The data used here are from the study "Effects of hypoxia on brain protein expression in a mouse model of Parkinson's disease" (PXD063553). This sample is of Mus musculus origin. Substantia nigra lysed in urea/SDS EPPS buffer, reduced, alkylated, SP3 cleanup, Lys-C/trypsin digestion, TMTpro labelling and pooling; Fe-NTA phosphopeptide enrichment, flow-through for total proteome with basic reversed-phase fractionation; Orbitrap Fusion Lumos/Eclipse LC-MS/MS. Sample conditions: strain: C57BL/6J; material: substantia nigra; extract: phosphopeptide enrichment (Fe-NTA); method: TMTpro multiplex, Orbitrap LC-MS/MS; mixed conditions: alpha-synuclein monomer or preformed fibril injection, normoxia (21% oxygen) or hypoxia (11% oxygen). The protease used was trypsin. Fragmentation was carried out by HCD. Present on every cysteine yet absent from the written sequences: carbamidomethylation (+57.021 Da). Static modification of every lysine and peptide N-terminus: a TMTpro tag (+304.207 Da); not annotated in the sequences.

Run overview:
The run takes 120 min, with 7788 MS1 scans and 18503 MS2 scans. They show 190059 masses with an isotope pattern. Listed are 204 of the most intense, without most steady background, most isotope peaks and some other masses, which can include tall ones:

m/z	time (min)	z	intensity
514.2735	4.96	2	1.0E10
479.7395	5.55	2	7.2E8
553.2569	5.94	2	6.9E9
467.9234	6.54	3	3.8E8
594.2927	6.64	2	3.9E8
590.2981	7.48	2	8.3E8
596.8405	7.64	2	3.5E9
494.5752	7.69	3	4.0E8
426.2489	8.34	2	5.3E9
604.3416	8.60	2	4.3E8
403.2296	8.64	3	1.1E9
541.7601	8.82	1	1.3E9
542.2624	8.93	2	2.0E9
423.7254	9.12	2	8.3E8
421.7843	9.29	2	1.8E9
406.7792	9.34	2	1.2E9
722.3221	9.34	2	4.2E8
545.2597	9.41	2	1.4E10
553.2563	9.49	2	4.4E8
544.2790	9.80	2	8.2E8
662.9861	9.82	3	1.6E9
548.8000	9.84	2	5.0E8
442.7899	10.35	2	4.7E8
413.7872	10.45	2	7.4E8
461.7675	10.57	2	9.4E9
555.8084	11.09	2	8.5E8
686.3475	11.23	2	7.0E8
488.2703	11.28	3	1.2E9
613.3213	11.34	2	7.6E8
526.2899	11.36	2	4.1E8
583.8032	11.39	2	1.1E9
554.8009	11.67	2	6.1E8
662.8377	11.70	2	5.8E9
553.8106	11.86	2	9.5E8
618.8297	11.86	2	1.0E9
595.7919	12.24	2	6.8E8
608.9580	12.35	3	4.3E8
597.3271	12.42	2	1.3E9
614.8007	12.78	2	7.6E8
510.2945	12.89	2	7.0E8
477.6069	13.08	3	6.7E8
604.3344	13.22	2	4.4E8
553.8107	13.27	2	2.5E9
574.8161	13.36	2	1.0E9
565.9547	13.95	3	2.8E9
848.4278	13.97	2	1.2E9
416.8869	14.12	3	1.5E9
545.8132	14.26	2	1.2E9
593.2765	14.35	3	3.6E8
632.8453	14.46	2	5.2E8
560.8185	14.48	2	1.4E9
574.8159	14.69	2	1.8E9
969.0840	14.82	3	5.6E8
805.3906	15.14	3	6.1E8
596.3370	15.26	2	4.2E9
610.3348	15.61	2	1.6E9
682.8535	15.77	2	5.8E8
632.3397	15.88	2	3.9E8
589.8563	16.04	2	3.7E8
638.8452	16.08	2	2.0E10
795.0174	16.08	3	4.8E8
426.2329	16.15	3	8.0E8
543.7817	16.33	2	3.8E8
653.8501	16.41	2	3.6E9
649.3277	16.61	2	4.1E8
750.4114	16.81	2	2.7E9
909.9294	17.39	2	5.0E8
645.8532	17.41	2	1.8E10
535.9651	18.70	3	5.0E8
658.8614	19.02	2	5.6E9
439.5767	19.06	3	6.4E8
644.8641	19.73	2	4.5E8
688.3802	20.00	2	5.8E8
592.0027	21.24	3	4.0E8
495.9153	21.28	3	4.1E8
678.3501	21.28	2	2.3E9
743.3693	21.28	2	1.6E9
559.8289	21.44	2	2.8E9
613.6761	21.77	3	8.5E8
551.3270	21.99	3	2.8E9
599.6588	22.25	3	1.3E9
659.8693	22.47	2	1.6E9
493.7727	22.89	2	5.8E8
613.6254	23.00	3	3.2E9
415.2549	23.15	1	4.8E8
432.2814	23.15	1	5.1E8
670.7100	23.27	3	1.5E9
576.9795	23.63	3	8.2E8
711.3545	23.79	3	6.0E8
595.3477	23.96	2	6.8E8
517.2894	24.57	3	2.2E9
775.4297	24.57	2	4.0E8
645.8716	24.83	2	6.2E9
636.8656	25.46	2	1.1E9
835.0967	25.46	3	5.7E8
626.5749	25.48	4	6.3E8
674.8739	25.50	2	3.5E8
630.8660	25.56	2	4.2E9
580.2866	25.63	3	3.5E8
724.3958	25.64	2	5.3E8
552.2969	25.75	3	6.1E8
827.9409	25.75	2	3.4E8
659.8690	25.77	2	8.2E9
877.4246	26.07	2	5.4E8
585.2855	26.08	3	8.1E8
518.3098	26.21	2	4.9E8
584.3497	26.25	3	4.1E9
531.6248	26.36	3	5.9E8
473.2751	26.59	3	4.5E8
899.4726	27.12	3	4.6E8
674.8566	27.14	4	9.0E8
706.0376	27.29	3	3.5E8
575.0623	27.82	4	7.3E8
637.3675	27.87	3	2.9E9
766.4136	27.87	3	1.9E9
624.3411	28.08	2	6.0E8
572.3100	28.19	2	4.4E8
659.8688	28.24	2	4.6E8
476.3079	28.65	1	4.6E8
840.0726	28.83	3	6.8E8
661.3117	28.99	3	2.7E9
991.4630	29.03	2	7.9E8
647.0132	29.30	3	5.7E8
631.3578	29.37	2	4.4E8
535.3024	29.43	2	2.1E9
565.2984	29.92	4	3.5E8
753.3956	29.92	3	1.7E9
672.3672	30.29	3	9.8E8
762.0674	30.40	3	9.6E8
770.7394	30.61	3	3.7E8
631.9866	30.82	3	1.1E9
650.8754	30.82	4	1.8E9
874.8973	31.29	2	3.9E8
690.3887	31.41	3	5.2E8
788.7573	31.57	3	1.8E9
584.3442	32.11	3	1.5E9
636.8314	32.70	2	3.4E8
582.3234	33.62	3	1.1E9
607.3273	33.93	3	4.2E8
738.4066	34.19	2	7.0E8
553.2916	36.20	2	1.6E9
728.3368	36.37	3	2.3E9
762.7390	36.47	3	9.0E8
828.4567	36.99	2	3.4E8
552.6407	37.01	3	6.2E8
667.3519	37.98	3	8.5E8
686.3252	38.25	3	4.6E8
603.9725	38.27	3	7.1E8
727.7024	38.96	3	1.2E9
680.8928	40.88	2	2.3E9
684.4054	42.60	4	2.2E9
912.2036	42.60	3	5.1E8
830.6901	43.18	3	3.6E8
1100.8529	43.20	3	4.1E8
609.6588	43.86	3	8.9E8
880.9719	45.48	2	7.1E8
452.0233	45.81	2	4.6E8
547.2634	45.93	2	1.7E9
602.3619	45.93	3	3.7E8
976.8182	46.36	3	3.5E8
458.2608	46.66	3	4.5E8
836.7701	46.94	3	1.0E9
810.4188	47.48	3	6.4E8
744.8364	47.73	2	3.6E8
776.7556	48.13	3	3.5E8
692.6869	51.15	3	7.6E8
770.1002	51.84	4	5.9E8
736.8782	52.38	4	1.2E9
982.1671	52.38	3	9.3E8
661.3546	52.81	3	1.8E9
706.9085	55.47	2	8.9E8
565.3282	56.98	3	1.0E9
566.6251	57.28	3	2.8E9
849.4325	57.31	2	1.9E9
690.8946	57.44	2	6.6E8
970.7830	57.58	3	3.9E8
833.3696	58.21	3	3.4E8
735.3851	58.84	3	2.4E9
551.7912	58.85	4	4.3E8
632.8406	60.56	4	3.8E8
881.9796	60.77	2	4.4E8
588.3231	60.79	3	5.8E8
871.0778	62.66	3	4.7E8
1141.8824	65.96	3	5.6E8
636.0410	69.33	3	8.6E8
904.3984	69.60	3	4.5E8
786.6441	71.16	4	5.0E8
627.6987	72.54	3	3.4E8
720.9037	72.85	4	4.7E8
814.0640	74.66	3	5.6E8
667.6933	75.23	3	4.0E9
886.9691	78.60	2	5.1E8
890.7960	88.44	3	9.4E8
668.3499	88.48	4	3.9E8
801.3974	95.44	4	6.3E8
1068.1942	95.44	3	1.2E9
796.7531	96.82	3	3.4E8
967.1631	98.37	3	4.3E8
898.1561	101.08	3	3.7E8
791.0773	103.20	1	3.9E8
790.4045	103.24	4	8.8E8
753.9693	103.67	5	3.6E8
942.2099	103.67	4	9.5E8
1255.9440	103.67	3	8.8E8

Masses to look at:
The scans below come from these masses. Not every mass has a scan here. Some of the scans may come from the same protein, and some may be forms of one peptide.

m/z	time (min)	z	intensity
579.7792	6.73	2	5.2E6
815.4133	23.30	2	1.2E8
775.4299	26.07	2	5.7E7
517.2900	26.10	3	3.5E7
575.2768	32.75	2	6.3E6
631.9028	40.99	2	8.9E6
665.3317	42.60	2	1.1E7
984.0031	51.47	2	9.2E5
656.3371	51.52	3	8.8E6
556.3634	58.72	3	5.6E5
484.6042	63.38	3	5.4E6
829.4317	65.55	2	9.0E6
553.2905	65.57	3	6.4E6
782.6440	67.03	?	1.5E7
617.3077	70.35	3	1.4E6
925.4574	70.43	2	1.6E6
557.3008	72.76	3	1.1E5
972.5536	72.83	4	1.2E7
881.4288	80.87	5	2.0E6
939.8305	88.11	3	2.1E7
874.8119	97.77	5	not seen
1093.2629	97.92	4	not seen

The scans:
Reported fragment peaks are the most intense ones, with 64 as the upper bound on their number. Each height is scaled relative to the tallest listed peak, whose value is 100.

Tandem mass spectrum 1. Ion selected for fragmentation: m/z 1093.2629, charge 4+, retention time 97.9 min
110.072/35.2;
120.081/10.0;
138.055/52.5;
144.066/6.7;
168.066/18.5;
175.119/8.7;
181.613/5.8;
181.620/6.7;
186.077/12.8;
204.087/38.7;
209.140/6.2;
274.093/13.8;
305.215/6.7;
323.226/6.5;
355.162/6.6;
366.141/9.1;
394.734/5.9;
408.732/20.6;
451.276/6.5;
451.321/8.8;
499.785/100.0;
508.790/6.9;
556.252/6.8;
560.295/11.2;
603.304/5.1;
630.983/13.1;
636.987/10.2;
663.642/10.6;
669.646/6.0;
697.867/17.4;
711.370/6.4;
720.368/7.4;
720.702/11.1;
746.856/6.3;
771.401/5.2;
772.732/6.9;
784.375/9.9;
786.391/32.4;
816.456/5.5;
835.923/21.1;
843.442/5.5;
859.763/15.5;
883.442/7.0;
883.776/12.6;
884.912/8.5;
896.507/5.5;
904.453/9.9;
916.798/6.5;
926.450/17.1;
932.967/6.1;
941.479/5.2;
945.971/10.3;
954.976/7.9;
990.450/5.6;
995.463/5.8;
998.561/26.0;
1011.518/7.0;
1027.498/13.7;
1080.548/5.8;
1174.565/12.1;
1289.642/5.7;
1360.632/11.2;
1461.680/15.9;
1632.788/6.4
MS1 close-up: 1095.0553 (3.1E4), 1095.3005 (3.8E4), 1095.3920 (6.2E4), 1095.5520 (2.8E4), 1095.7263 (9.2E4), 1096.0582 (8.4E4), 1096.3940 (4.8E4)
Marked peaks: y1 175.119; y4 560.295; y6 786.391; y8 990.450; b4 816.456; b4++ 408.732; b10++ 746.856; b12++ 884.912; b14+++ 669.646; y8-CH4SO 926.450; y9-CH4SO 1027.498; y10-CH4SO 1174.565; y12-CH4SO 1360.632; y13-CH4SO 1461.680; b6-H3PO4 998.561; b6-H3PO4++ 499.785; b10-H3PO4++ 697.867; b11-H3PO4++ 771.401; b12-H3PO4++ 835.923; b13-H3PO4++ 904.453; b14-H3PO4++ 954.976; b15-H3PO4++ 1011.518; PEQ internal 355.162; imm H 110.072; imm F 120.081; tag ion 305.215
Proposed sequence: ERPEIS[+79.9663]PPSDFEHTIHVGFDAVTGEFTGM[+15.9949]PEQWAR [90%]
Protein: Serine/threonine-protein kinase PAK 2 (Pak2, Q8CIN4)

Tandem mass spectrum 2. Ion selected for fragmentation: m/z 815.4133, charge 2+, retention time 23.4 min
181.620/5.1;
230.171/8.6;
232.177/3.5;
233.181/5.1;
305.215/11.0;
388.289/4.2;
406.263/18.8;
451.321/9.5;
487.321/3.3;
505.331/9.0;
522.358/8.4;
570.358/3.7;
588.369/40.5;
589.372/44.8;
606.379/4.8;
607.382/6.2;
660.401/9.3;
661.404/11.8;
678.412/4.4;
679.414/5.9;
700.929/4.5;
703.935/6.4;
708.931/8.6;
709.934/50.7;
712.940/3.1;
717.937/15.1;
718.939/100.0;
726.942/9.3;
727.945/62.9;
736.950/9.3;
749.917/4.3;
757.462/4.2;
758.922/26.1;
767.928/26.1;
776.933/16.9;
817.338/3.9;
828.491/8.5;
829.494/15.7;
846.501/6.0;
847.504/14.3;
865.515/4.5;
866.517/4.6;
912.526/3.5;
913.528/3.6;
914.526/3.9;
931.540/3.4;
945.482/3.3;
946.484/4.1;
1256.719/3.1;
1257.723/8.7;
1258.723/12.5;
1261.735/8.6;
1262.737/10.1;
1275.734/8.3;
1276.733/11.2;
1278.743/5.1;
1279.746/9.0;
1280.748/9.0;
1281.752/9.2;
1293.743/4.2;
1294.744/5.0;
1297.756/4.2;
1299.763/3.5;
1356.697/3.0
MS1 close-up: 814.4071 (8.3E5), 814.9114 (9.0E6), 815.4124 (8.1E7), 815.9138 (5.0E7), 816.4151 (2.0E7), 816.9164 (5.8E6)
Marked peaks: y1 451.321; y2 522.358; b1 406.263; b2 505.331; y4-H3PO4 678.412; y6-H3PO4 846.501; b2-H2O 487.321; b3-H3PO4 588.369; tag ion 305.215
Proposed sequence: TVT[+79.9663]PASS[+79.9663]AK [50%]; alternatively TVT[+79.9663]PAS[+79.9663]SAK [40%]
The doubt is over which residue is modified.
Protein: Dihydropyrimidinase-related protein 2 (Dpysl2, O08553)

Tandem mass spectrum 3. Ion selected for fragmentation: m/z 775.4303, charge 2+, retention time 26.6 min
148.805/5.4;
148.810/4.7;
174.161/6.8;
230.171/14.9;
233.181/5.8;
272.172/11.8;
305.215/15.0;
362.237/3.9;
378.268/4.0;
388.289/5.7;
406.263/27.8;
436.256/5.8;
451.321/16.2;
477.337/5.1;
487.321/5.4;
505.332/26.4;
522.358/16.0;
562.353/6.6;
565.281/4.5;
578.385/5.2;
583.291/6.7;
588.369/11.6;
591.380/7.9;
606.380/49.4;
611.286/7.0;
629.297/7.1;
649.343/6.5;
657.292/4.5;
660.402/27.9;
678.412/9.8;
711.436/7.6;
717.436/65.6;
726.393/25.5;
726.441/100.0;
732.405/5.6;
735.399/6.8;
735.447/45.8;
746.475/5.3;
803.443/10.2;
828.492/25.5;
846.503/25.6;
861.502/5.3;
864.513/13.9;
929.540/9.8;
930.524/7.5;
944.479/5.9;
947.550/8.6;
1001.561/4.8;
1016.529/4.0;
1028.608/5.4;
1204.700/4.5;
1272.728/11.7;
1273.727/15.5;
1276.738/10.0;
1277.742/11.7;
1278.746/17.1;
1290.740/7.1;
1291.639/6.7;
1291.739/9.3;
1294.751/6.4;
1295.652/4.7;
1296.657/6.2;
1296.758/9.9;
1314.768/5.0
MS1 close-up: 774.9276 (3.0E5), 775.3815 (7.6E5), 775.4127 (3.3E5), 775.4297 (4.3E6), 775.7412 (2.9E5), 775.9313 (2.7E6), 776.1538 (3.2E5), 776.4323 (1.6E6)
Marked peaks: y1 451.321; y2 522.358; y6 944.479; b1 406.263; b2 505.332; b3 606.380; b6 861.502; y3-H3PO4 591.380; y4-H3PO4 678.412; y6-H3PO4 846.503; y7-H3PO4 947.550; b2-H2O 487.321; b3-H2O 588.369; b7-H3PO4 930.524; b8-H3PO4 1001.561; a1 378.268; a2 477.337; a3 578.385; precursor-H3PO4++ 726.441; tag ion 305.215
Proposed sequence: TVTPASS[+79.9663]AK [98%]
Protein: Dihydropyrimidinase-related protein 2 (Dpysl2, O08553)

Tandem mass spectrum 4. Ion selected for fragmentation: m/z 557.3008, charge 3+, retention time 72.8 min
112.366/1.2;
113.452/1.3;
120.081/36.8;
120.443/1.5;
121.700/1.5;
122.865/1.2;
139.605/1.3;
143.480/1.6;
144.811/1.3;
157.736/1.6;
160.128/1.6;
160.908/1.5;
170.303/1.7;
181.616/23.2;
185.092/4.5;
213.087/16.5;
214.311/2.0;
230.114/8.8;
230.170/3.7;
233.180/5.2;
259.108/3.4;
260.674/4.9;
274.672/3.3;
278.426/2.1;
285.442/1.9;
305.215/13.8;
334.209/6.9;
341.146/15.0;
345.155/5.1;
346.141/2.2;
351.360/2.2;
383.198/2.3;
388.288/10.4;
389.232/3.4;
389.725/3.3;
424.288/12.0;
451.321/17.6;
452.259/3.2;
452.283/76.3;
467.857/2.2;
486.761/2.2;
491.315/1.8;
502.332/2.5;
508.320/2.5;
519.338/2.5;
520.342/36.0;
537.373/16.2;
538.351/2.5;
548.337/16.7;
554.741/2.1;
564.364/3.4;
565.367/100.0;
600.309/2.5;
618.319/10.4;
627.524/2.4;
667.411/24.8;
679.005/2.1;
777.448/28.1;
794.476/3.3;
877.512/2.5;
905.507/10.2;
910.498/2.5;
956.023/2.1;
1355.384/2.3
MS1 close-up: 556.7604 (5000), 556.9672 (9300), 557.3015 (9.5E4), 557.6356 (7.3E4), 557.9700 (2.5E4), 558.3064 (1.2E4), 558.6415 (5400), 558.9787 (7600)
Marked peaks: y1 451.321; y2 618.319; y3++ 383.198; b1 452.283; b2 565.367; b4 777.448; b5 905.507; y2-H3PO4 520.342; y2-H2O 600.309; y2-H3PO4++ 260.674; y3-H3PO4 667.411; y3-H3PO4++ 334.209; y5-H3PO4 910.498; a1 424.288; a2 537.373; a5 877.512; PD-CO internal 185.092; PD internal 213.087; PDQ internal 341.146; imm F 120.081; tag ion 305.215
Proposed sequence: FLPDQFS[+79.9663]K [99%]
Protein: Sodium/hydrogen exchanger 2 (Slc9a2, Q3ZAS0)

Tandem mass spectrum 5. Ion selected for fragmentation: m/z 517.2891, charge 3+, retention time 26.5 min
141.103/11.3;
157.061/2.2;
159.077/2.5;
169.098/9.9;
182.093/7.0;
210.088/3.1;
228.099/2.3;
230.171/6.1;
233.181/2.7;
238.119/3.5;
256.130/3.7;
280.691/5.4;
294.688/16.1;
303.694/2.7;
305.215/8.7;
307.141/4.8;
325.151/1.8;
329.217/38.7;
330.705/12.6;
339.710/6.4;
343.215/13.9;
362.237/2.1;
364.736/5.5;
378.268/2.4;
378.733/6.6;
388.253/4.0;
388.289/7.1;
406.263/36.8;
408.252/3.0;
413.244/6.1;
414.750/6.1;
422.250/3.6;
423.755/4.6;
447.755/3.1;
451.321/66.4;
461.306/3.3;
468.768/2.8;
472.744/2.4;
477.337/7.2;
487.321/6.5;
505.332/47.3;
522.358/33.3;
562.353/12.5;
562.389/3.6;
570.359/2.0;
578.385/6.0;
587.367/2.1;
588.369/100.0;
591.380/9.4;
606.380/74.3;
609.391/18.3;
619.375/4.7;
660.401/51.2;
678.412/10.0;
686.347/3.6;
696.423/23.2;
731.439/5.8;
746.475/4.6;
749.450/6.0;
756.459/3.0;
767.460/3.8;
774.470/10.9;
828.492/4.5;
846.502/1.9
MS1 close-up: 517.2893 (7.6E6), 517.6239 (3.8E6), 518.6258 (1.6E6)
Same neutral mass as scan 3, in a different charge state and at about the same time. A modification may sit on another residue here, which would move the fragments between the two sites. Recurring here: scan 3's b1, b2, y1 and y2.
Marked peaks: y1 451.321; y2 522.358; y3 609.391; y4 696.423; y5 767.460; b1 406.263; b2 505.332; b3 686.347; y3-H2O 591.380; y4-H2O 678.412; y4-H2O++ 339.710; y5-H2O 749.450; y6-H2O 846.502; y6-H2O++ 423.755; b2-H2O 487.321; b3-H3PO4 588.369; b5-H3PO4 756.459; a1 378.268; a2 477.337; PA-CO internal 141.103; AS internal 159.077; PA internal 169.098; PAS-H2O internal 238.119; PAS internal 256.130; tag ion 305.215
Proposed sequence: TVT[+79.9663]PASSAK [65%]; alternatively TVTPAS[+79.9663]SAK [35%]
The doubt is over which residue is modified.
Protein: Dihydropyrimidinase-related protein 2 (Dpysl2, O08553)

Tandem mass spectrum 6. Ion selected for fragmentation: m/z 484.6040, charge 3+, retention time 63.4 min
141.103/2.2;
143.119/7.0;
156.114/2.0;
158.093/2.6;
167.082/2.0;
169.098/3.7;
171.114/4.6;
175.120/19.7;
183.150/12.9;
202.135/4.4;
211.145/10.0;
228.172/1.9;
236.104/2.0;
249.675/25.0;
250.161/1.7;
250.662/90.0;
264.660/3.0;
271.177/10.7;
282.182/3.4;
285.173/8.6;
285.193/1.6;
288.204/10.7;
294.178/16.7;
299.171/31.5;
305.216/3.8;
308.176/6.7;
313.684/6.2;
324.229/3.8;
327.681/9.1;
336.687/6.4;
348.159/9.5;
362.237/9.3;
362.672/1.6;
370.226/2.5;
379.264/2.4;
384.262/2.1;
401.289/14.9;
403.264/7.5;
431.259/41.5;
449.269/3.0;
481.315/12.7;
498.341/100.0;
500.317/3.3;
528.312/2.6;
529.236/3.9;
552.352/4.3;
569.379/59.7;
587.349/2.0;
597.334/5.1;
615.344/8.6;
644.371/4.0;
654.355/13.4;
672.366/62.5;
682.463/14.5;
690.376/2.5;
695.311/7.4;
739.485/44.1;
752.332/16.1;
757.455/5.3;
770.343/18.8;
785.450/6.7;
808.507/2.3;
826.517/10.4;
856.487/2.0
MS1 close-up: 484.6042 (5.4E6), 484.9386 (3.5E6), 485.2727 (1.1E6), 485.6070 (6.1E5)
Marked peaks: y1 175.120; y2 288.204; y3 401.289; y4 498.341; y4++ 249.675; y5 569.379; y5++ 285.193; y6 682.463; y7 739.485; y8 826.517; b1 362.237; b2 529.236; b5 770.343; y1-NH3 158.093; y2-NH3 271.177; y3-NH3 384.262; y4-NH3 481.315; y5-NH3 552.352; y8-H2O 808.507; b2-H3PO4 431.259; b3-H3PO4 528.312; b4-H3PO4 615.344; b4-H2O 695.311; b5-H3PO4 672.366; b5-H2O 752.332; b6-H3PO4 785.450; b7-H3PO4 856.487; AP-CO internal 141.103; GL-CO internal 143.119; AP internal 169.098; GL internal 171.114; PI-CO internal 183.150; PI internal 211.145; LAP internal 282.182; PIL internal 324.229; tag ion 305.216
Proposed sequence: GS[+79.9663]PSGLAPILR [99%]
Protein: Anion exchange protein 3 (Slc4a3, P16283)

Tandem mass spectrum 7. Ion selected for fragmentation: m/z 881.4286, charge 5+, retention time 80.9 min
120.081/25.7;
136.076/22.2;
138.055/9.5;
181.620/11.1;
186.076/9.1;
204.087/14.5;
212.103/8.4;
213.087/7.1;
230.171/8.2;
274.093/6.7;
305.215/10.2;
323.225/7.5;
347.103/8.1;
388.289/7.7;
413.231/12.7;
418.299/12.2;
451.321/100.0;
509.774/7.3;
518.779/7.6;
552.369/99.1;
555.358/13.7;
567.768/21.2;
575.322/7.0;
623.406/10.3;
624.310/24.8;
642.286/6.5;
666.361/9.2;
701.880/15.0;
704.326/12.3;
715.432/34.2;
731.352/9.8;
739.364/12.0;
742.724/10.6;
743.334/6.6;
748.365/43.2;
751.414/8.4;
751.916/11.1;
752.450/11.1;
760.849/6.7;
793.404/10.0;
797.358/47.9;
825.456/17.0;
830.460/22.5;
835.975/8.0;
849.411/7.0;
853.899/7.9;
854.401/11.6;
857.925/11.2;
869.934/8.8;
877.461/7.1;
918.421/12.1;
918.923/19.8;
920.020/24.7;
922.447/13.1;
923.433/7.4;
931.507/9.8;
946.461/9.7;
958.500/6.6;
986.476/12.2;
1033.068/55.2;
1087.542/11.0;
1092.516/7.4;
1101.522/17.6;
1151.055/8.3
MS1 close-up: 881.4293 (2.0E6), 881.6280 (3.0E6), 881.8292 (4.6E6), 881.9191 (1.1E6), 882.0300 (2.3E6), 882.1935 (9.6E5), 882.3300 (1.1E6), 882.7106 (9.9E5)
Marked peaks: y1 451.321; y2 552.369; y3 715.432; y4 830.460; y5 931.507; y6++ 509.774; b1 418.299; b2 555.358; b5 923.433; b7++ 567.768; b8++ 624.310; b9++ 704.326; b11++ 797.358; b12++ 853.899; b13++ 918.421; b5-H3PO4 825.456; b5-H3PO4++ 413.231; b7-H3PO4++ 518.779; b8-H3PO4++ 575.322; b11-H3PO4++ 748.365; NP internal 212.103; DP internal 213.087; CAD internal 347.103; imm F 120.081; imm Y 136.076; tag ion 305.215; b12++ M+1 854.401; b13++ M+1 918.923
Proposed sequence: LHS[+79.9663]SNPNLCADIEFQTPPSHLTDPLESSTDYTK [50%]; alternatively LHSS[+79.9663]NPNLCADIEFQTPPSHLTDPLESSTDYTK [35%]
The doubt is over which residue is modified.
Protein: Oxysterol-binding protein-related protein 6 (Osbpl6, Q8BXR9)

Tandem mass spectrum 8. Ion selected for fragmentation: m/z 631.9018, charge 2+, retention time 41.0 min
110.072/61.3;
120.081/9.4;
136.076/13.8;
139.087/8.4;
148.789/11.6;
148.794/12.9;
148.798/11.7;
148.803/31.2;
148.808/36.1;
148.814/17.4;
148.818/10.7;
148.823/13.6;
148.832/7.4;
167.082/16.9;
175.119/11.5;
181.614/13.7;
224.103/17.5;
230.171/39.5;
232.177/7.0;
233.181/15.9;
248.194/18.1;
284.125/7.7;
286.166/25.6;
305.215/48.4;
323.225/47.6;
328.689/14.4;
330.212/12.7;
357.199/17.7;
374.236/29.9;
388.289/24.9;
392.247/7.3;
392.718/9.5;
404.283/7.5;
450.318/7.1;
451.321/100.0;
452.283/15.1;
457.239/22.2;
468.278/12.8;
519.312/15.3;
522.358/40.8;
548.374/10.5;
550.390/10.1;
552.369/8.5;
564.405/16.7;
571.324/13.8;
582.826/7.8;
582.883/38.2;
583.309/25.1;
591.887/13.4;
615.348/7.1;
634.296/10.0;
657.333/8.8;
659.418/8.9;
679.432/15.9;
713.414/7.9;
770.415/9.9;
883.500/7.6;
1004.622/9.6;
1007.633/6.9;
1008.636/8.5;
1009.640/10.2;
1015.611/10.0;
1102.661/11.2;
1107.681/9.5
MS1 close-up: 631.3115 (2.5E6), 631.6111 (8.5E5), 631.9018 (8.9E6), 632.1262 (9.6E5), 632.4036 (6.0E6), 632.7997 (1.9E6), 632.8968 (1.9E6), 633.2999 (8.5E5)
Marked peaks: no assignments
Proposed sequence: none found

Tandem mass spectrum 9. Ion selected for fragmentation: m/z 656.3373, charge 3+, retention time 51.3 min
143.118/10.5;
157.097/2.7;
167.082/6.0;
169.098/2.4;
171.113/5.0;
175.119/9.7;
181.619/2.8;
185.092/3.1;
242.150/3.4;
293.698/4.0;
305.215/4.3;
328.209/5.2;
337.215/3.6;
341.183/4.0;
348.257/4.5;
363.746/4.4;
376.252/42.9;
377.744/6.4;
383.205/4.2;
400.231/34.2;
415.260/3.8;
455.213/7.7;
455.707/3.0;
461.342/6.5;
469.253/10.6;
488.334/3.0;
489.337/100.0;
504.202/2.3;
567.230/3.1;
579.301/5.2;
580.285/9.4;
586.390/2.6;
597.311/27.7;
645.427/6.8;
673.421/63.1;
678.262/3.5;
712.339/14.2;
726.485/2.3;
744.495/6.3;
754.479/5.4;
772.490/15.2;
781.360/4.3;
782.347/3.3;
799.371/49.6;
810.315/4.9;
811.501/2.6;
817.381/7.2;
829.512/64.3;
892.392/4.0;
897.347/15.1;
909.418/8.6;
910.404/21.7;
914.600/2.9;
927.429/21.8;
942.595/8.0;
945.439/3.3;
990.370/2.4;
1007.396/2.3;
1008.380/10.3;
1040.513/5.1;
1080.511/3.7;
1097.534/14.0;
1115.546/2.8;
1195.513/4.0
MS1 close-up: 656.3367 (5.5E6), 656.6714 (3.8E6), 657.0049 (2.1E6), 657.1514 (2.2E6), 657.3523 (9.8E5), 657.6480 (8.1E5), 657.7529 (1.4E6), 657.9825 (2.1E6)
Marked peaks: y1 175.119; y3 400.231; y4 567.230; y6 810.315; y7 897.347; y10 1195.513; b1 376.252; b2 489.337; b3 586.390; b4 673.421; b5 772.490; b6 829.512; b7 942.595; y3-NH3 383.205; y4-H3PO4 469.253; y5-H3PO4 597.311; y5-NH3 678.262; y6-H3PO4 712.339; y7-H3PO4 799.371; y8-H3PO4 927.429; y8-H2O 1007.396; y8-NH3 1008.380; y8-H2O++ 504.202; y9-H3PO4 1040.513; y10-H3PO4 1097.534; b5-H2O 754.479; b6-H2O 811.501; a1 348.257; a2 461.342; a4 645.427; a5 744.495; a7 914.600; GL-CO internal 143.118; VG internal 157.097; PS-H2O internal 167.082; GL internal 171.113; PS internal 185.092; LQ internal 242.150; PSVG internal 341.183; tag ion 305.215
Proposed sequence: ALPSVGLQSDQS[+79.9663]PQR [99%]
Protein: Anion exchange protein 3 (Slc4a3, P16283)

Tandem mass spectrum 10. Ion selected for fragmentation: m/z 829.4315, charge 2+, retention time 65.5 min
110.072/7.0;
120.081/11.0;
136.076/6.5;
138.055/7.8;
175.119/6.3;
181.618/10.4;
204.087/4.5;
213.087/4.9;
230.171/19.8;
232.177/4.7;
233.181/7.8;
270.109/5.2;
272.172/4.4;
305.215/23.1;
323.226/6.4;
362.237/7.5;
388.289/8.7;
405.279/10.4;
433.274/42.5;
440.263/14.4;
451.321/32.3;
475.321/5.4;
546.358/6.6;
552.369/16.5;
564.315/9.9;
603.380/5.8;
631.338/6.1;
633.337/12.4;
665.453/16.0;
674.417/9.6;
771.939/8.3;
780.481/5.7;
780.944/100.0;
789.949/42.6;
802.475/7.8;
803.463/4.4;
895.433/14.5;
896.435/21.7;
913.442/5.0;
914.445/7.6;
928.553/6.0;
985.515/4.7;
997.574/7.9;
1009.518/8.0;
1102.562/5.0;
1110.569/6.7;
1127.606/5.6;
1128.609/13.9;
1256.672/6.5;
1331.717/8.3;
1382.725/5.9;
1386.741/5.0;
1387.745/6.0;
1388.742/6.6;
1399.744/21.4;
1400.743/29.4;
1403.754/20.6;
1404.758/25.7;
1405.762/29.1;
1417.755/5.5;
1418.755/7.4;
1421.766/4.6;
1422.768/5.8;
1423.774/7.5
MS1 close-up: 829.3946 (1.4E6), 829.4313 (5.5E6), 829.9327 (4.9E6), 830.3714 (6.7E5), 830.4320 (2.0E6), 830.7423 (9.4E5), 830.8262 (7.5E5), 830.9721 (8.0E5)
Marked peaks: y1 451.321; y2 552.369; y3 665.453; y4 780.481; b1 433.274; b2 564.315; y7-H3PO4 1127.606; b3-H3PO4 633.337; b5-H3PO4 895.433; a1 405.279; imm F 120.081; tag ion 305.215
Proposed sequence: QMS[+79.9663]FDLTK [99%]
Protein: Kinase D-interacting substrate of 220 kDa (Kidins220, E9Q9B7)

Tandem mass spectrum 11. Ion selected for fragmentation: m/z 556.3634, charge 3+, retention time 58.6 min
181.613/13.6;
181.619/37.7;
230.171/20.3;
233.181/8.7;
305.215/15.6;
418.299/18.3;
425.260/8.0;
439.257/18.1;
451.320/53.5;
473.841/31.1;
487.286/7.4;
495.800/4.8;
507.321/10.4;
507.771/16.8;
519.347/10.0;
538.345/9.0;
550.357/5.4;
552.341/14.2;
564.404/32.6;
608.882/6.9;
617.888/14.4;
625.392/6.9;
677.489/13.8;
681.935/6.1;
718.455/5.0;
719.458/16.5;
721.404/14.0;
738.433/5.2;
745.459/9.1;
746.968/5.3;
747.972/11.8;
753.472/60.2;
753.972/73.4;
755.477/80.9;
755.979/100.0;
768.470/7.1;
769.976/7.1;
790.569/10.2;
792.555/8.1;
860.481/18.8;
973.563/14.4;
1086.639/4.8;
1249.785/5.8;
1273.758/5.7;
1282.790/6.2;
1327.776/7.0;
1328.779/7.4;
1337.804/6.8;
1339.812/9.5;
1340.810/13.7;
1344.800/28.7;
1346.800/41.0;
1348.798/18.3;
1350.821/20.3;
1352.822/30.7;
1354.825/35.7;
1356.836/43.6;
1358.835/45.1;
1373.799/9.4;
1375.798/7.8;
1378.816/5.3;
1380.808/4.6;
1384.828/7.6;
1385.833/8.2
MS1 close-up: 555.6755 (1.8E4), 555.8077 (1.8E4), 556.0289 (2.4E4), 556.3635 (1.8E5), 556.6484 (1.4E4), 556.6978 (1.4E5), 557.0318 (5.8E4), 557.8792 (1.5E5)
Marked peaks: y1 451.320; y2 564.404; y3 677.489; y4 790.569; y5++ 473.841; y8 1249.785; y8++ 625.392; b1 418.299; b2 519.347; b4 721.404; b5++ 439.257; b6++ 495.800; b7++ 552.341; b8++ 608.882; b5-NH3 860.481; b6-NH3 973.563; b6-NH3++ 487.286; precursor-H2O+++ 550.357; tag ion 305.215
Proposed sequence: ITSDRLLIK [99%]
Protein: Dihydropyrimidinase-related protein 2 (Dpysl2, O08553) (or a close relative)

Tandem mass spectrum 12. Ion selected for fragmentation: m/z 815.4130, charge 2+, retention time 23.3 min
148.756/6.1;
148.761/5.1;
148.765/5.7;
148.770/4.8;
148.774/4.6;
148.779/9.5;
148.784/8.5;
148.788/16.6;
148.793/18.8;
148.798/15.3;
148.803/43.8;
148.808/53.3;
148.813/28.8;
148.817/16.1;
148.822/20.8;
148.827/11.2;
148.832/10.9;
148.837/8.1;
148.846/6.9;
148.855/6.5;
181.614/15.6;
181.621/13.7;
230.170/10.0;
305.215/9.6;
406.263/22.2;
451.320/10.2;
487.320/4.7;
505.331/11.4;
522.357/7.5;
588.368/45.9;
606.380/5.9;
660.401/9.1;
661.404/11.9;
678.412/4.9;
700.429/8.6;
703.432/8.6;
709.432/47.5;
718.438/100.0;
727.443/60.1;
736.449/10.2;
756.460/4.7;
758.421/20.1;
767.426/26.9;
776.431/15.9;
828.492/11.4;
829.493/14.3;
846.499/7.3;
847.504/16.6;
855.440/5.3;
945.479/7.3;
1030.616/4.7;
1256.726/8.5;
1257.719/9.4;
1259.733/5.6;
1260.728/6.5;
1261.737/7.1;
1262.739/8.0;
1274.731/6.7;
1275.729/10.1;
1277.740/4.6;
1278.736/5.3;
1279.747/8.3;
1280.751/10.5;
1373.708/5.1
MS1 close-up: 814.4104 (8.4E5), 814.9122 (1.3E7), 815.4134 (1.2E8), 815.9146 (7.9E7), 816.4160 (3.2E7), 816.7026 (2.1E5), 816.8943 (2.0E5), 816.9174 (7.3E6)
Marked peaks: y1 451.320; y2 522.357; b1 406.263; b2 505.331; y4-H3PO4 678.412; y6-H3PO4 846.499; b2-H2O 487.320; b3-H3PO4 588.368; b5-H3PO4 756.460; tag ion 305.215
Proposed sequence: TVT[+79.9663]PAS[+79.9663]SAK [45%]; alternatively TVT[+79.9663]PASS[+79.9663]AK [45%]
The doubt is over which residue is modified.
Protein: Dihydropyrimidinase-related protein 2 (Dpysl2, O08553)

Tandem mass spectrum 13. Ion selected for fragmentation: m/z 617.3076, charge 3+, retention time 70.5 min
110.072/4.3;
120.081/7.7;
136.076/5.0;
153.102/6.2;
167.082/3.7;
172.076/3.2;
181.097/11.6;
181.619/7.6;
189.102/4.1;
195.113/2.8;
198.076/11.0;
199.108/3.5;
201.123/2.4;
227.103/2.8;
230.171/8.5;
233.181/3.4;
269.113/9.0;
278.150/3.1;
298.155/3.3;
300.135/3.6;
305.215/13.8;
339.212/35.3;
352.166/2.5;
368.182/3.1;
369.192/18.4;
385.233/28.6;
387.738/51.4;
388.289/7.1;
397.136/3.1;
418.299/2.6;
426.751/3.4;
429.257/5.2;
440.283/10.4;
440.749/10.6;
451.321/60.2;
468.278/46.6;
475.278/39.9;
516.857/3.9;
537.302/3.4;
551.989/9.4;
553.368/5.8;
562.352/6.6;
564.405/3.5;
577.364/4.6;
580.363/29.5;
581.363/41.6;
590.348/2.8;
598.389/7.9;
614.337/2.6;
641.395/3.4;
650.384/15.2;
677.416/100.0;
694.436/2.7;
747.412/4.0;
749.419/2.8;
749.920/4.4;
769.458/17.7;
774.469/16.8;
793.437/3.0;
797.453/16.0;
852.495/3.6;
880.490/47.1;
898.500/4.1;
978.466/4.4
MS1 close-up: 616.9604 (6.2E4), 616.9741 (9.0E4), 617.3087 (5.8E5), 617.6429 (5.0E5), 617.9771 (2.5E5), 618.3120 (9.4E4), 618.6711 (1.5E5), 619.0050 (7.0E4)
Marked peaks: y1 451.321; y2 580.363; y3 677.416; y3++ 339.212; y4 774.469; y4++ 387.738; b1 468.278; b2 581.363; y2-H2O 562.352; y5-H3PO4++ 429.257; b3-H3PO4 650.384; b4-H3PO4 797.453; b5-H3PO4 978.466; a1 440.283; a2 553.368; PP internal 195.113; PE-CO internal 199.108; PE internal 227.103; imm F 120.081; imm Y 136.076; tag ion 305.215
Proposed sequence: YLS[+79.9663]FT[+79.9663]PPEK [99%]
Protein: Serine/threonine-protein kinase PAK 2 (Pak2, Q8CIN4)

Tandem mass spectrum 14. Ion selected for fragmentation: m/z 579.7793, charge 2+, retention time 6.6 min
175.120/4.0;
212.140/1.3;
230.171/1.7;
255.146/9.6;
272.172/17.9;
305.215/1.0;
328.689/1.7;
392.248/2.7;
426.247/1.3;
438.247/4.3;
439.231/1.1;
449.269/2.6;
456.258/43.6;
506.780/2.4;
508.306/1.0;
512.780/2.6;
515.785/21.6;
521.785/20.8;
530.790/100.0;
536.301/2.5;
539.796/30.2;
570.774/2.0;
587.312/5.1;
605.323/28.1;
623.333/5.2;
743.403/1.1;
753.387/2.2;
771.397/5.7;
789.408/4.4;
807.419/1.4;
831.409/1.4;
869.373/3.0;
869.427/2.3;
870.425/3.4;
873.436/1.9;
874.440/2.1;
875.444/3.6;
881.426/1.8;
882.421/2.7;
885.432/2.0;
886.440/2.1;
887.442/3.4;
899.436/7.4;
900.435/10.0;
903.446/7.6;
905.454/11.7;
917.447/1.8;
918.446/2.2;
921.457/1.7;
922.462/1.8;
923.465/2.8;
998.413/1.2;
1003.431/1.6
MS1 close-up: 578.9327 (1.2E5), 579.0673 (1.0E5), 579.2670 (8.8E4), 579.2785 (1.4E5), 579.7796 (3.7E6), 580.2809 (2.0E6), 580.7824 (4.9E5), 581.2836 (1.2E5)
Marked peaks: y1 175.120; y2 272.172; y4 456.258; b1 392.248; b2 449.269; b3 536.301; y2-NH3 255.146; y4-H2O 438.247; y4-NH3 439.231; b4-H3PO4 605.323; b6-H3PO4 789.408; b6-H2O 869.373; a3 508.306; precursor-H3PO4++ 530.790; precursor-H2O++ 570.774; tag ion 305.215
Proposed sequence: SGSS[+79.9663]PSPR [95%]; alternatively SGSSPS[+79.9663]PR [5%]
The doubt is over which residue is modified.
Protein: Anion exchange protein 3 (Slc4a3, P16283)

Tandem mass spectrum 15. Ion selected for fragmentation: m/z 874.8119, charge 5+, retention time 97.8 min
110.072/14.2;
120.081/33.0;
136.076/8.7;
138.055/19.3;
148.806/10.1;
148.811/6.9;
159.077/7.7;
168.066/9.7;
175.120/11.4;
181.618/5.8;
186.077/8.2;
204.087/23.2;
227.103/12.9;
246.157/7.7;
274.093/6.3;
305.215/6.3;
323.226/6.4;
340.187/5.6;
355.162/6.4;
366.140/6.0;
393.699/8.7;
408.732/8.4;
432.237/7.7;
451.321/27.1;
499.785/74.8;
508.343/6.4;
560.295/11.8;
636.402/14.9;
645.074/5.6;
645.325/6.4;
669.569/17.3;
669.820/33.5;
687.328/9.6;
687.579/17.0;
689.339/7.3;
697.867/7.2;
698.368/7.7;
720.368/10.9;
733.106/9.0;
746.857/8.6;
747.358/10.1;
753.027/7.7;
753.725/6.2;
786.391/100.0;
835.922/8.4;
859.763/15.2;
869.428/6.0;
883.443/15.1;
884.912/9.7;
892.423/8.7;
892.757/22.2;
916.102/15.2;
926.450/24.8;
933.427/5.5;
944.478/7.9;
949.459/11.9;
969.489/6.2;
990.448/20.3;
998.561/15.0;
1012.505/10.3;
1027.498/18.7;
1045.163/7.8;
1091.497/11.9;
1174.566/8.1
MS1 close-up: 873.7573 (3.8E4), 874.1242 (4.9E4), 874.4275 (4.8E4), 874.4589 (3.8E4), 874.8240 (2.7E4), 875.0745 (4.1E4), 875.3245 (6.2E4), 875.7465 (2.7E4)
The same neutral mass as scan 1, in a different charge state and at about the same time. Recurring here: that scan's b4++, b10++, b12++, y1, y4, y6 and y8.
Marked peaks: y1 175.120; y2 246.157; y3 432.237; y4 560.295; y5 689.339; y6 786.391; y6++ 393.699; y7 933.427; y8 990.448; y9 1091.497; b4++ 408.732; b10++ 746.857; b12++ 884.912; b16+++ 753.027; b20+++ 892.423; b21+++ 916.102; y7-CH4SO 869.428; y8-CH4SO 926.450; y9-CH4SO 1027.498; y10-CH4SO 1174.566; b6-H3PO4 998.561; b6-H3PO4++ 499.785; b10-H3PO4++ 697.867; b12-H3PO4++ 835.922; TG internal 159.077; PE internal 227.103; PEI internal 340.187; PEQ internal 355.162; imm H 110.072; imm F 120.081; tag ion 305.215; b10-H3PO4++ M+1 698.368; b10++ M+1 747.358; b20+++ M+1 892.757
Proposed sequence: ERPEIS[+79.9663]PPSDFEHTIHVGFDAVTGEFTGM[+15.9949]PEQWAR [90%]
Protein: Serine/threonine-protein kinase PAK 2 (Pak2, Q8CIN4)

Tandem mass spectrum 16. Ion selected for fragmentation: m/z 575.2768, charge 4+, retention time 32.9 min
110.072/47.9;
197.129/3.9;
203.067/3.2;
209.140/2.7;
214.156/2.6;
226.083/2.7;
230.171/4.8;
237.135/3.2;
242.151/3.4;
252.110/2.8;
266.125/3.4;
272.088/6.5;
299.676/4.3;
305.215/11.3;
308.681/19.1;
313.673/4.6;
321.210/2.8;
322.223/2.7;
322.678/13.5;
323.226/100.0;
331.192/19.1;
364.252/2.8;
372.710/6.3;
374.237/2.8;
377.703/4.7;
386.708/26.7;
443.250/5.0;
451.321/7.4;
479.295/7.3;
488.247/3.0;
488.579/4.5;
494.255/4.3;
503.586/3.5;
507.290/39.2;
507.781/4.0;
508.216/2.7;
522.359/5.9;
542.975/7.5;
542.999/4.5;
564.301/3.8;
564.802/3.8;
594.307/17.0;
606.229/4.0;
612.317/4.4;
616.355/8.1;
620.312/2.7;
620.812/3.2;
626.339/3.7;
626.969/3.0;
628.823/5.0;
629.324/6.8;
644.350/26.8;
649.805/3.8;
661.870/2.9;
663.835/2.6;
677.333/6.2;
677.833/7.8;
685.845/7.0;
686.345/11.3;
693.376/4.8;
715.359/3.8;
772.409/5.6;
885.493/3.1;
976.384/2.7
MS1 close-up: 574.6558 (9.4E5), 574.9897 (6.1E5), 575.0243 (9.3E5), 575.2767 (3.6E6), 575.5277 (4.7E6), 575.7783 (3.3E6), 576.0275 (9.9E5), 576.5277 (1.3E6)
Marked peaks: no assignments
Proposed sequence: no confident match

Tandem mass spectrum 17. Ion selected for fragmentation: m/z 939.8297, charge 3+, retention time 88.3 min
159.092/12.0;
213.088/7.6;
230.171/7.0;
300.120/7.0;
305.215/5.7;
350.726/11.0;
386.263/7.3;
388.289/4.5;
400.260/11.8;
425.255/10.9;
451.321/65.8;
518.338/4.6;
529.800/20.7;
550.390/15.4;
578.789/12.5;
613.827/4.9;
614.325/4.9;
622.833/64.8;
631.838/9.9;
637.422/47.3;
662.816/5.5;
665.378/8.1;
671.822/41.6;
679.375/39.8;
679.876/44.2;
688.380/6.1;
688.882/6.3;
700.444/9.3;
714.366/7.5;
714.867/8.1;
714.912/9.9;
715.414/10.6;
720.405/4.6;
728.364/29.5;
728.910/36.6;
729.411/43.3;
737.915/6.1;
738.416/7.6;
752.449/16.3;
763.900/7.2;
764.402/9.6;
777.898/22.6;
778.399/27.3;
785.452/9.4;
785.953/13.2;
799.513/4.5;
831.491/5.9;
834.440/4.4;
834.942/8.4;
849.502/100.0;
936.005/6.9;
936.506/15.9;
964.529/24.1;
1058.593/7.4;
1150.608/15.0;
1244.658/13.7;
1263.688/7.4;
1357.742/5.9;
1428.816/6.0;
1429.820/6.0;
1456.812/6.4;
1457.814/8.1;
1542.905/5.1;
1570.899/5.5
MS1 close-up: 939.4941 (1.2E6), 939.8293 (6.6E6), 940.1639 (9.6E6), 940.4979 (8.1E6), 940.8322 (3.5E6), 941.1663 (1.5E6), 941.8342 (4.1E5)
Marked peaks: y1 451.321; y2 550.390; y3 637.422; y4 752.449; y5 849.502; y5++ 425.255; y6 964.529; y7 1150.608; y8 1263.688; b2 518.338; b8++ 578.789; b10++ 671.822; b11++ 728.364; b12++ 777.898; b13++ 834.440; y5-H2O 831.491; b4-H3PO4 700.444; b4-H3PO4++ 350.726; b5-H3PO4 799.513; b5-H3PO4++ 400.260; b6-H2O 936.506; b8-H3PO4 1058.593; b8-H3PO4++ 529.800; b10-H3PO4 1244.658; b10-H3PO4++ 622.833; b10-H2O++ 662.816; b11-H3PO4 1357.742; b11-H3PO4++ 679.375; b12-H3PO4 1456.812; b12-H3PO4++ 728.910; b13-H3PO4++ 785.452; b15-H3PO4++ 936.005; DP internal 213.088; PDS internal 300.120; imm W 159.092; tag ion 305.215; b11-H3PO4++ M+1 679.876; b12-H3PO4++ M+1 729.411; b12++ M+1 778.399; b13-H3PO4++ M+1 785.953; b13++ M+1 834.942; b12-H3PO4 M+1 1457.814
Proposed sequence: GRIS[+79.9663]VGSDADLVIWDPDSVK [99%]
Protein: Dihydropyrimidinase-related protein 2 (Dpysl2, O08553)

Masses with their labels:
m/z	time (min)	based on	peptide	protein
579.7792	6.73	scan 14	SGSS[+79.9663]PSPR (site uncertain)	Slc4a3
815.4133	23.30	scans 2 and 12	TVT[+79.9663]PASS[+79.9663]AK (site uncertain)	Dpysl2
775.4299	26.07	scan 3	TVTPASS[+79.9663]AK	Dpysl2
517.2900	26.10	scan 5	TVT[+79.9663]PASSAK (site uncertain)	Dpysl2
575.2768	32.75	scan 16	unlabelled	-
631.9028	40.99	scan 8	unlabelled	-
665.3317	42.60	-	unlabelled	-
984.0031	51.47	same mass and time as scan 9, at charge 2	ALPSVGLQSDQS[+79.9663]PQR	Slc4a3
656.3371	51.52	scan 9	ALPSVGLQSDQS[+79.9663]PQR	Slc4a3
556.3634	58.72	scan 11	ITSDRLLIK	Dpysl2 (or a close relative)
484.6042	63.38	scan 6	GS[+79.9663]PSGLAPILR	Slc4a3
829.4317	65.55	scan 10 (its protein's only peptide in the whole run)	QMS[+79.9663]FDLTK	Kidins220 (rests on one peptide)
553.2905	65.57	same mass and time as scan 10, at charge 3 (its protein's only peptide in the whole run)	QMS[+79.9663]FDLTK	Kidins220 (rests on one peptide)
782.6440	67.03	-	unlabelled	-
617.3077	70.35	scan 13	YLS[+79.9663]FT[+79.9663]PPEK	Pak2
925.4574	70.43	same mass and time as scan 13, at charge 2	YLS[+79.9663]FT[+79.9663]PPEK	Pak2
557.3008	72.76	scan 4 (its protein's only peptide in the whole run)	FLPDQFS[+79.9663]K	Slc9a2 (rests on one peptide)
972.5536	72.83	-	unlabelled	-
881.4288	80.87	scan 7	LHS[+79.9663]SNPNLCADIEFQTPPSHLTDPLESSTDYTK (site uncertain)	Osbpl6
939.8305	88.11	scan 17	GRIS[+79.9663]VGSDADLVIWDPDSVK	Dpysl2
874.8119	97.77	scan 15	ERPEIS[+79.9663]PPSDFEHTIHVGFDAVTGEFTGM[+15.9949]PEQWAR	Pak2
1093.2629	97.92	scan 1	ERPEIS[+79.9663]PPSDFEHTIHVGFDAVTGEFTGM[+15.9949]PEQWAR	Pak2

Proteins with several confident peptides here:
- Scans 1, 13 and 15: 2 peptides of Serine/threonine-protein kinase PAK 2 (Pak2, Q8CIN4). These scans cover residues 70-104 and 139-147 of its 524 residues.
- Scans 2, 3, 5, 11, 12 and 17: 3 peptides of Dihydropyrimidinase-related protein 2 (Dpysl2, O08553). These scans cover residues 12-20, 399-418 and 512-520 of its 572 residues. 1 of the peptides could also come from a close relative.
- Scans 6, 9 and 14: 3 peptides of Anion exchange protein 3 (Slc4a3, P16283). These scans cover residues 187-209 and 295-305 of its 1227 residues.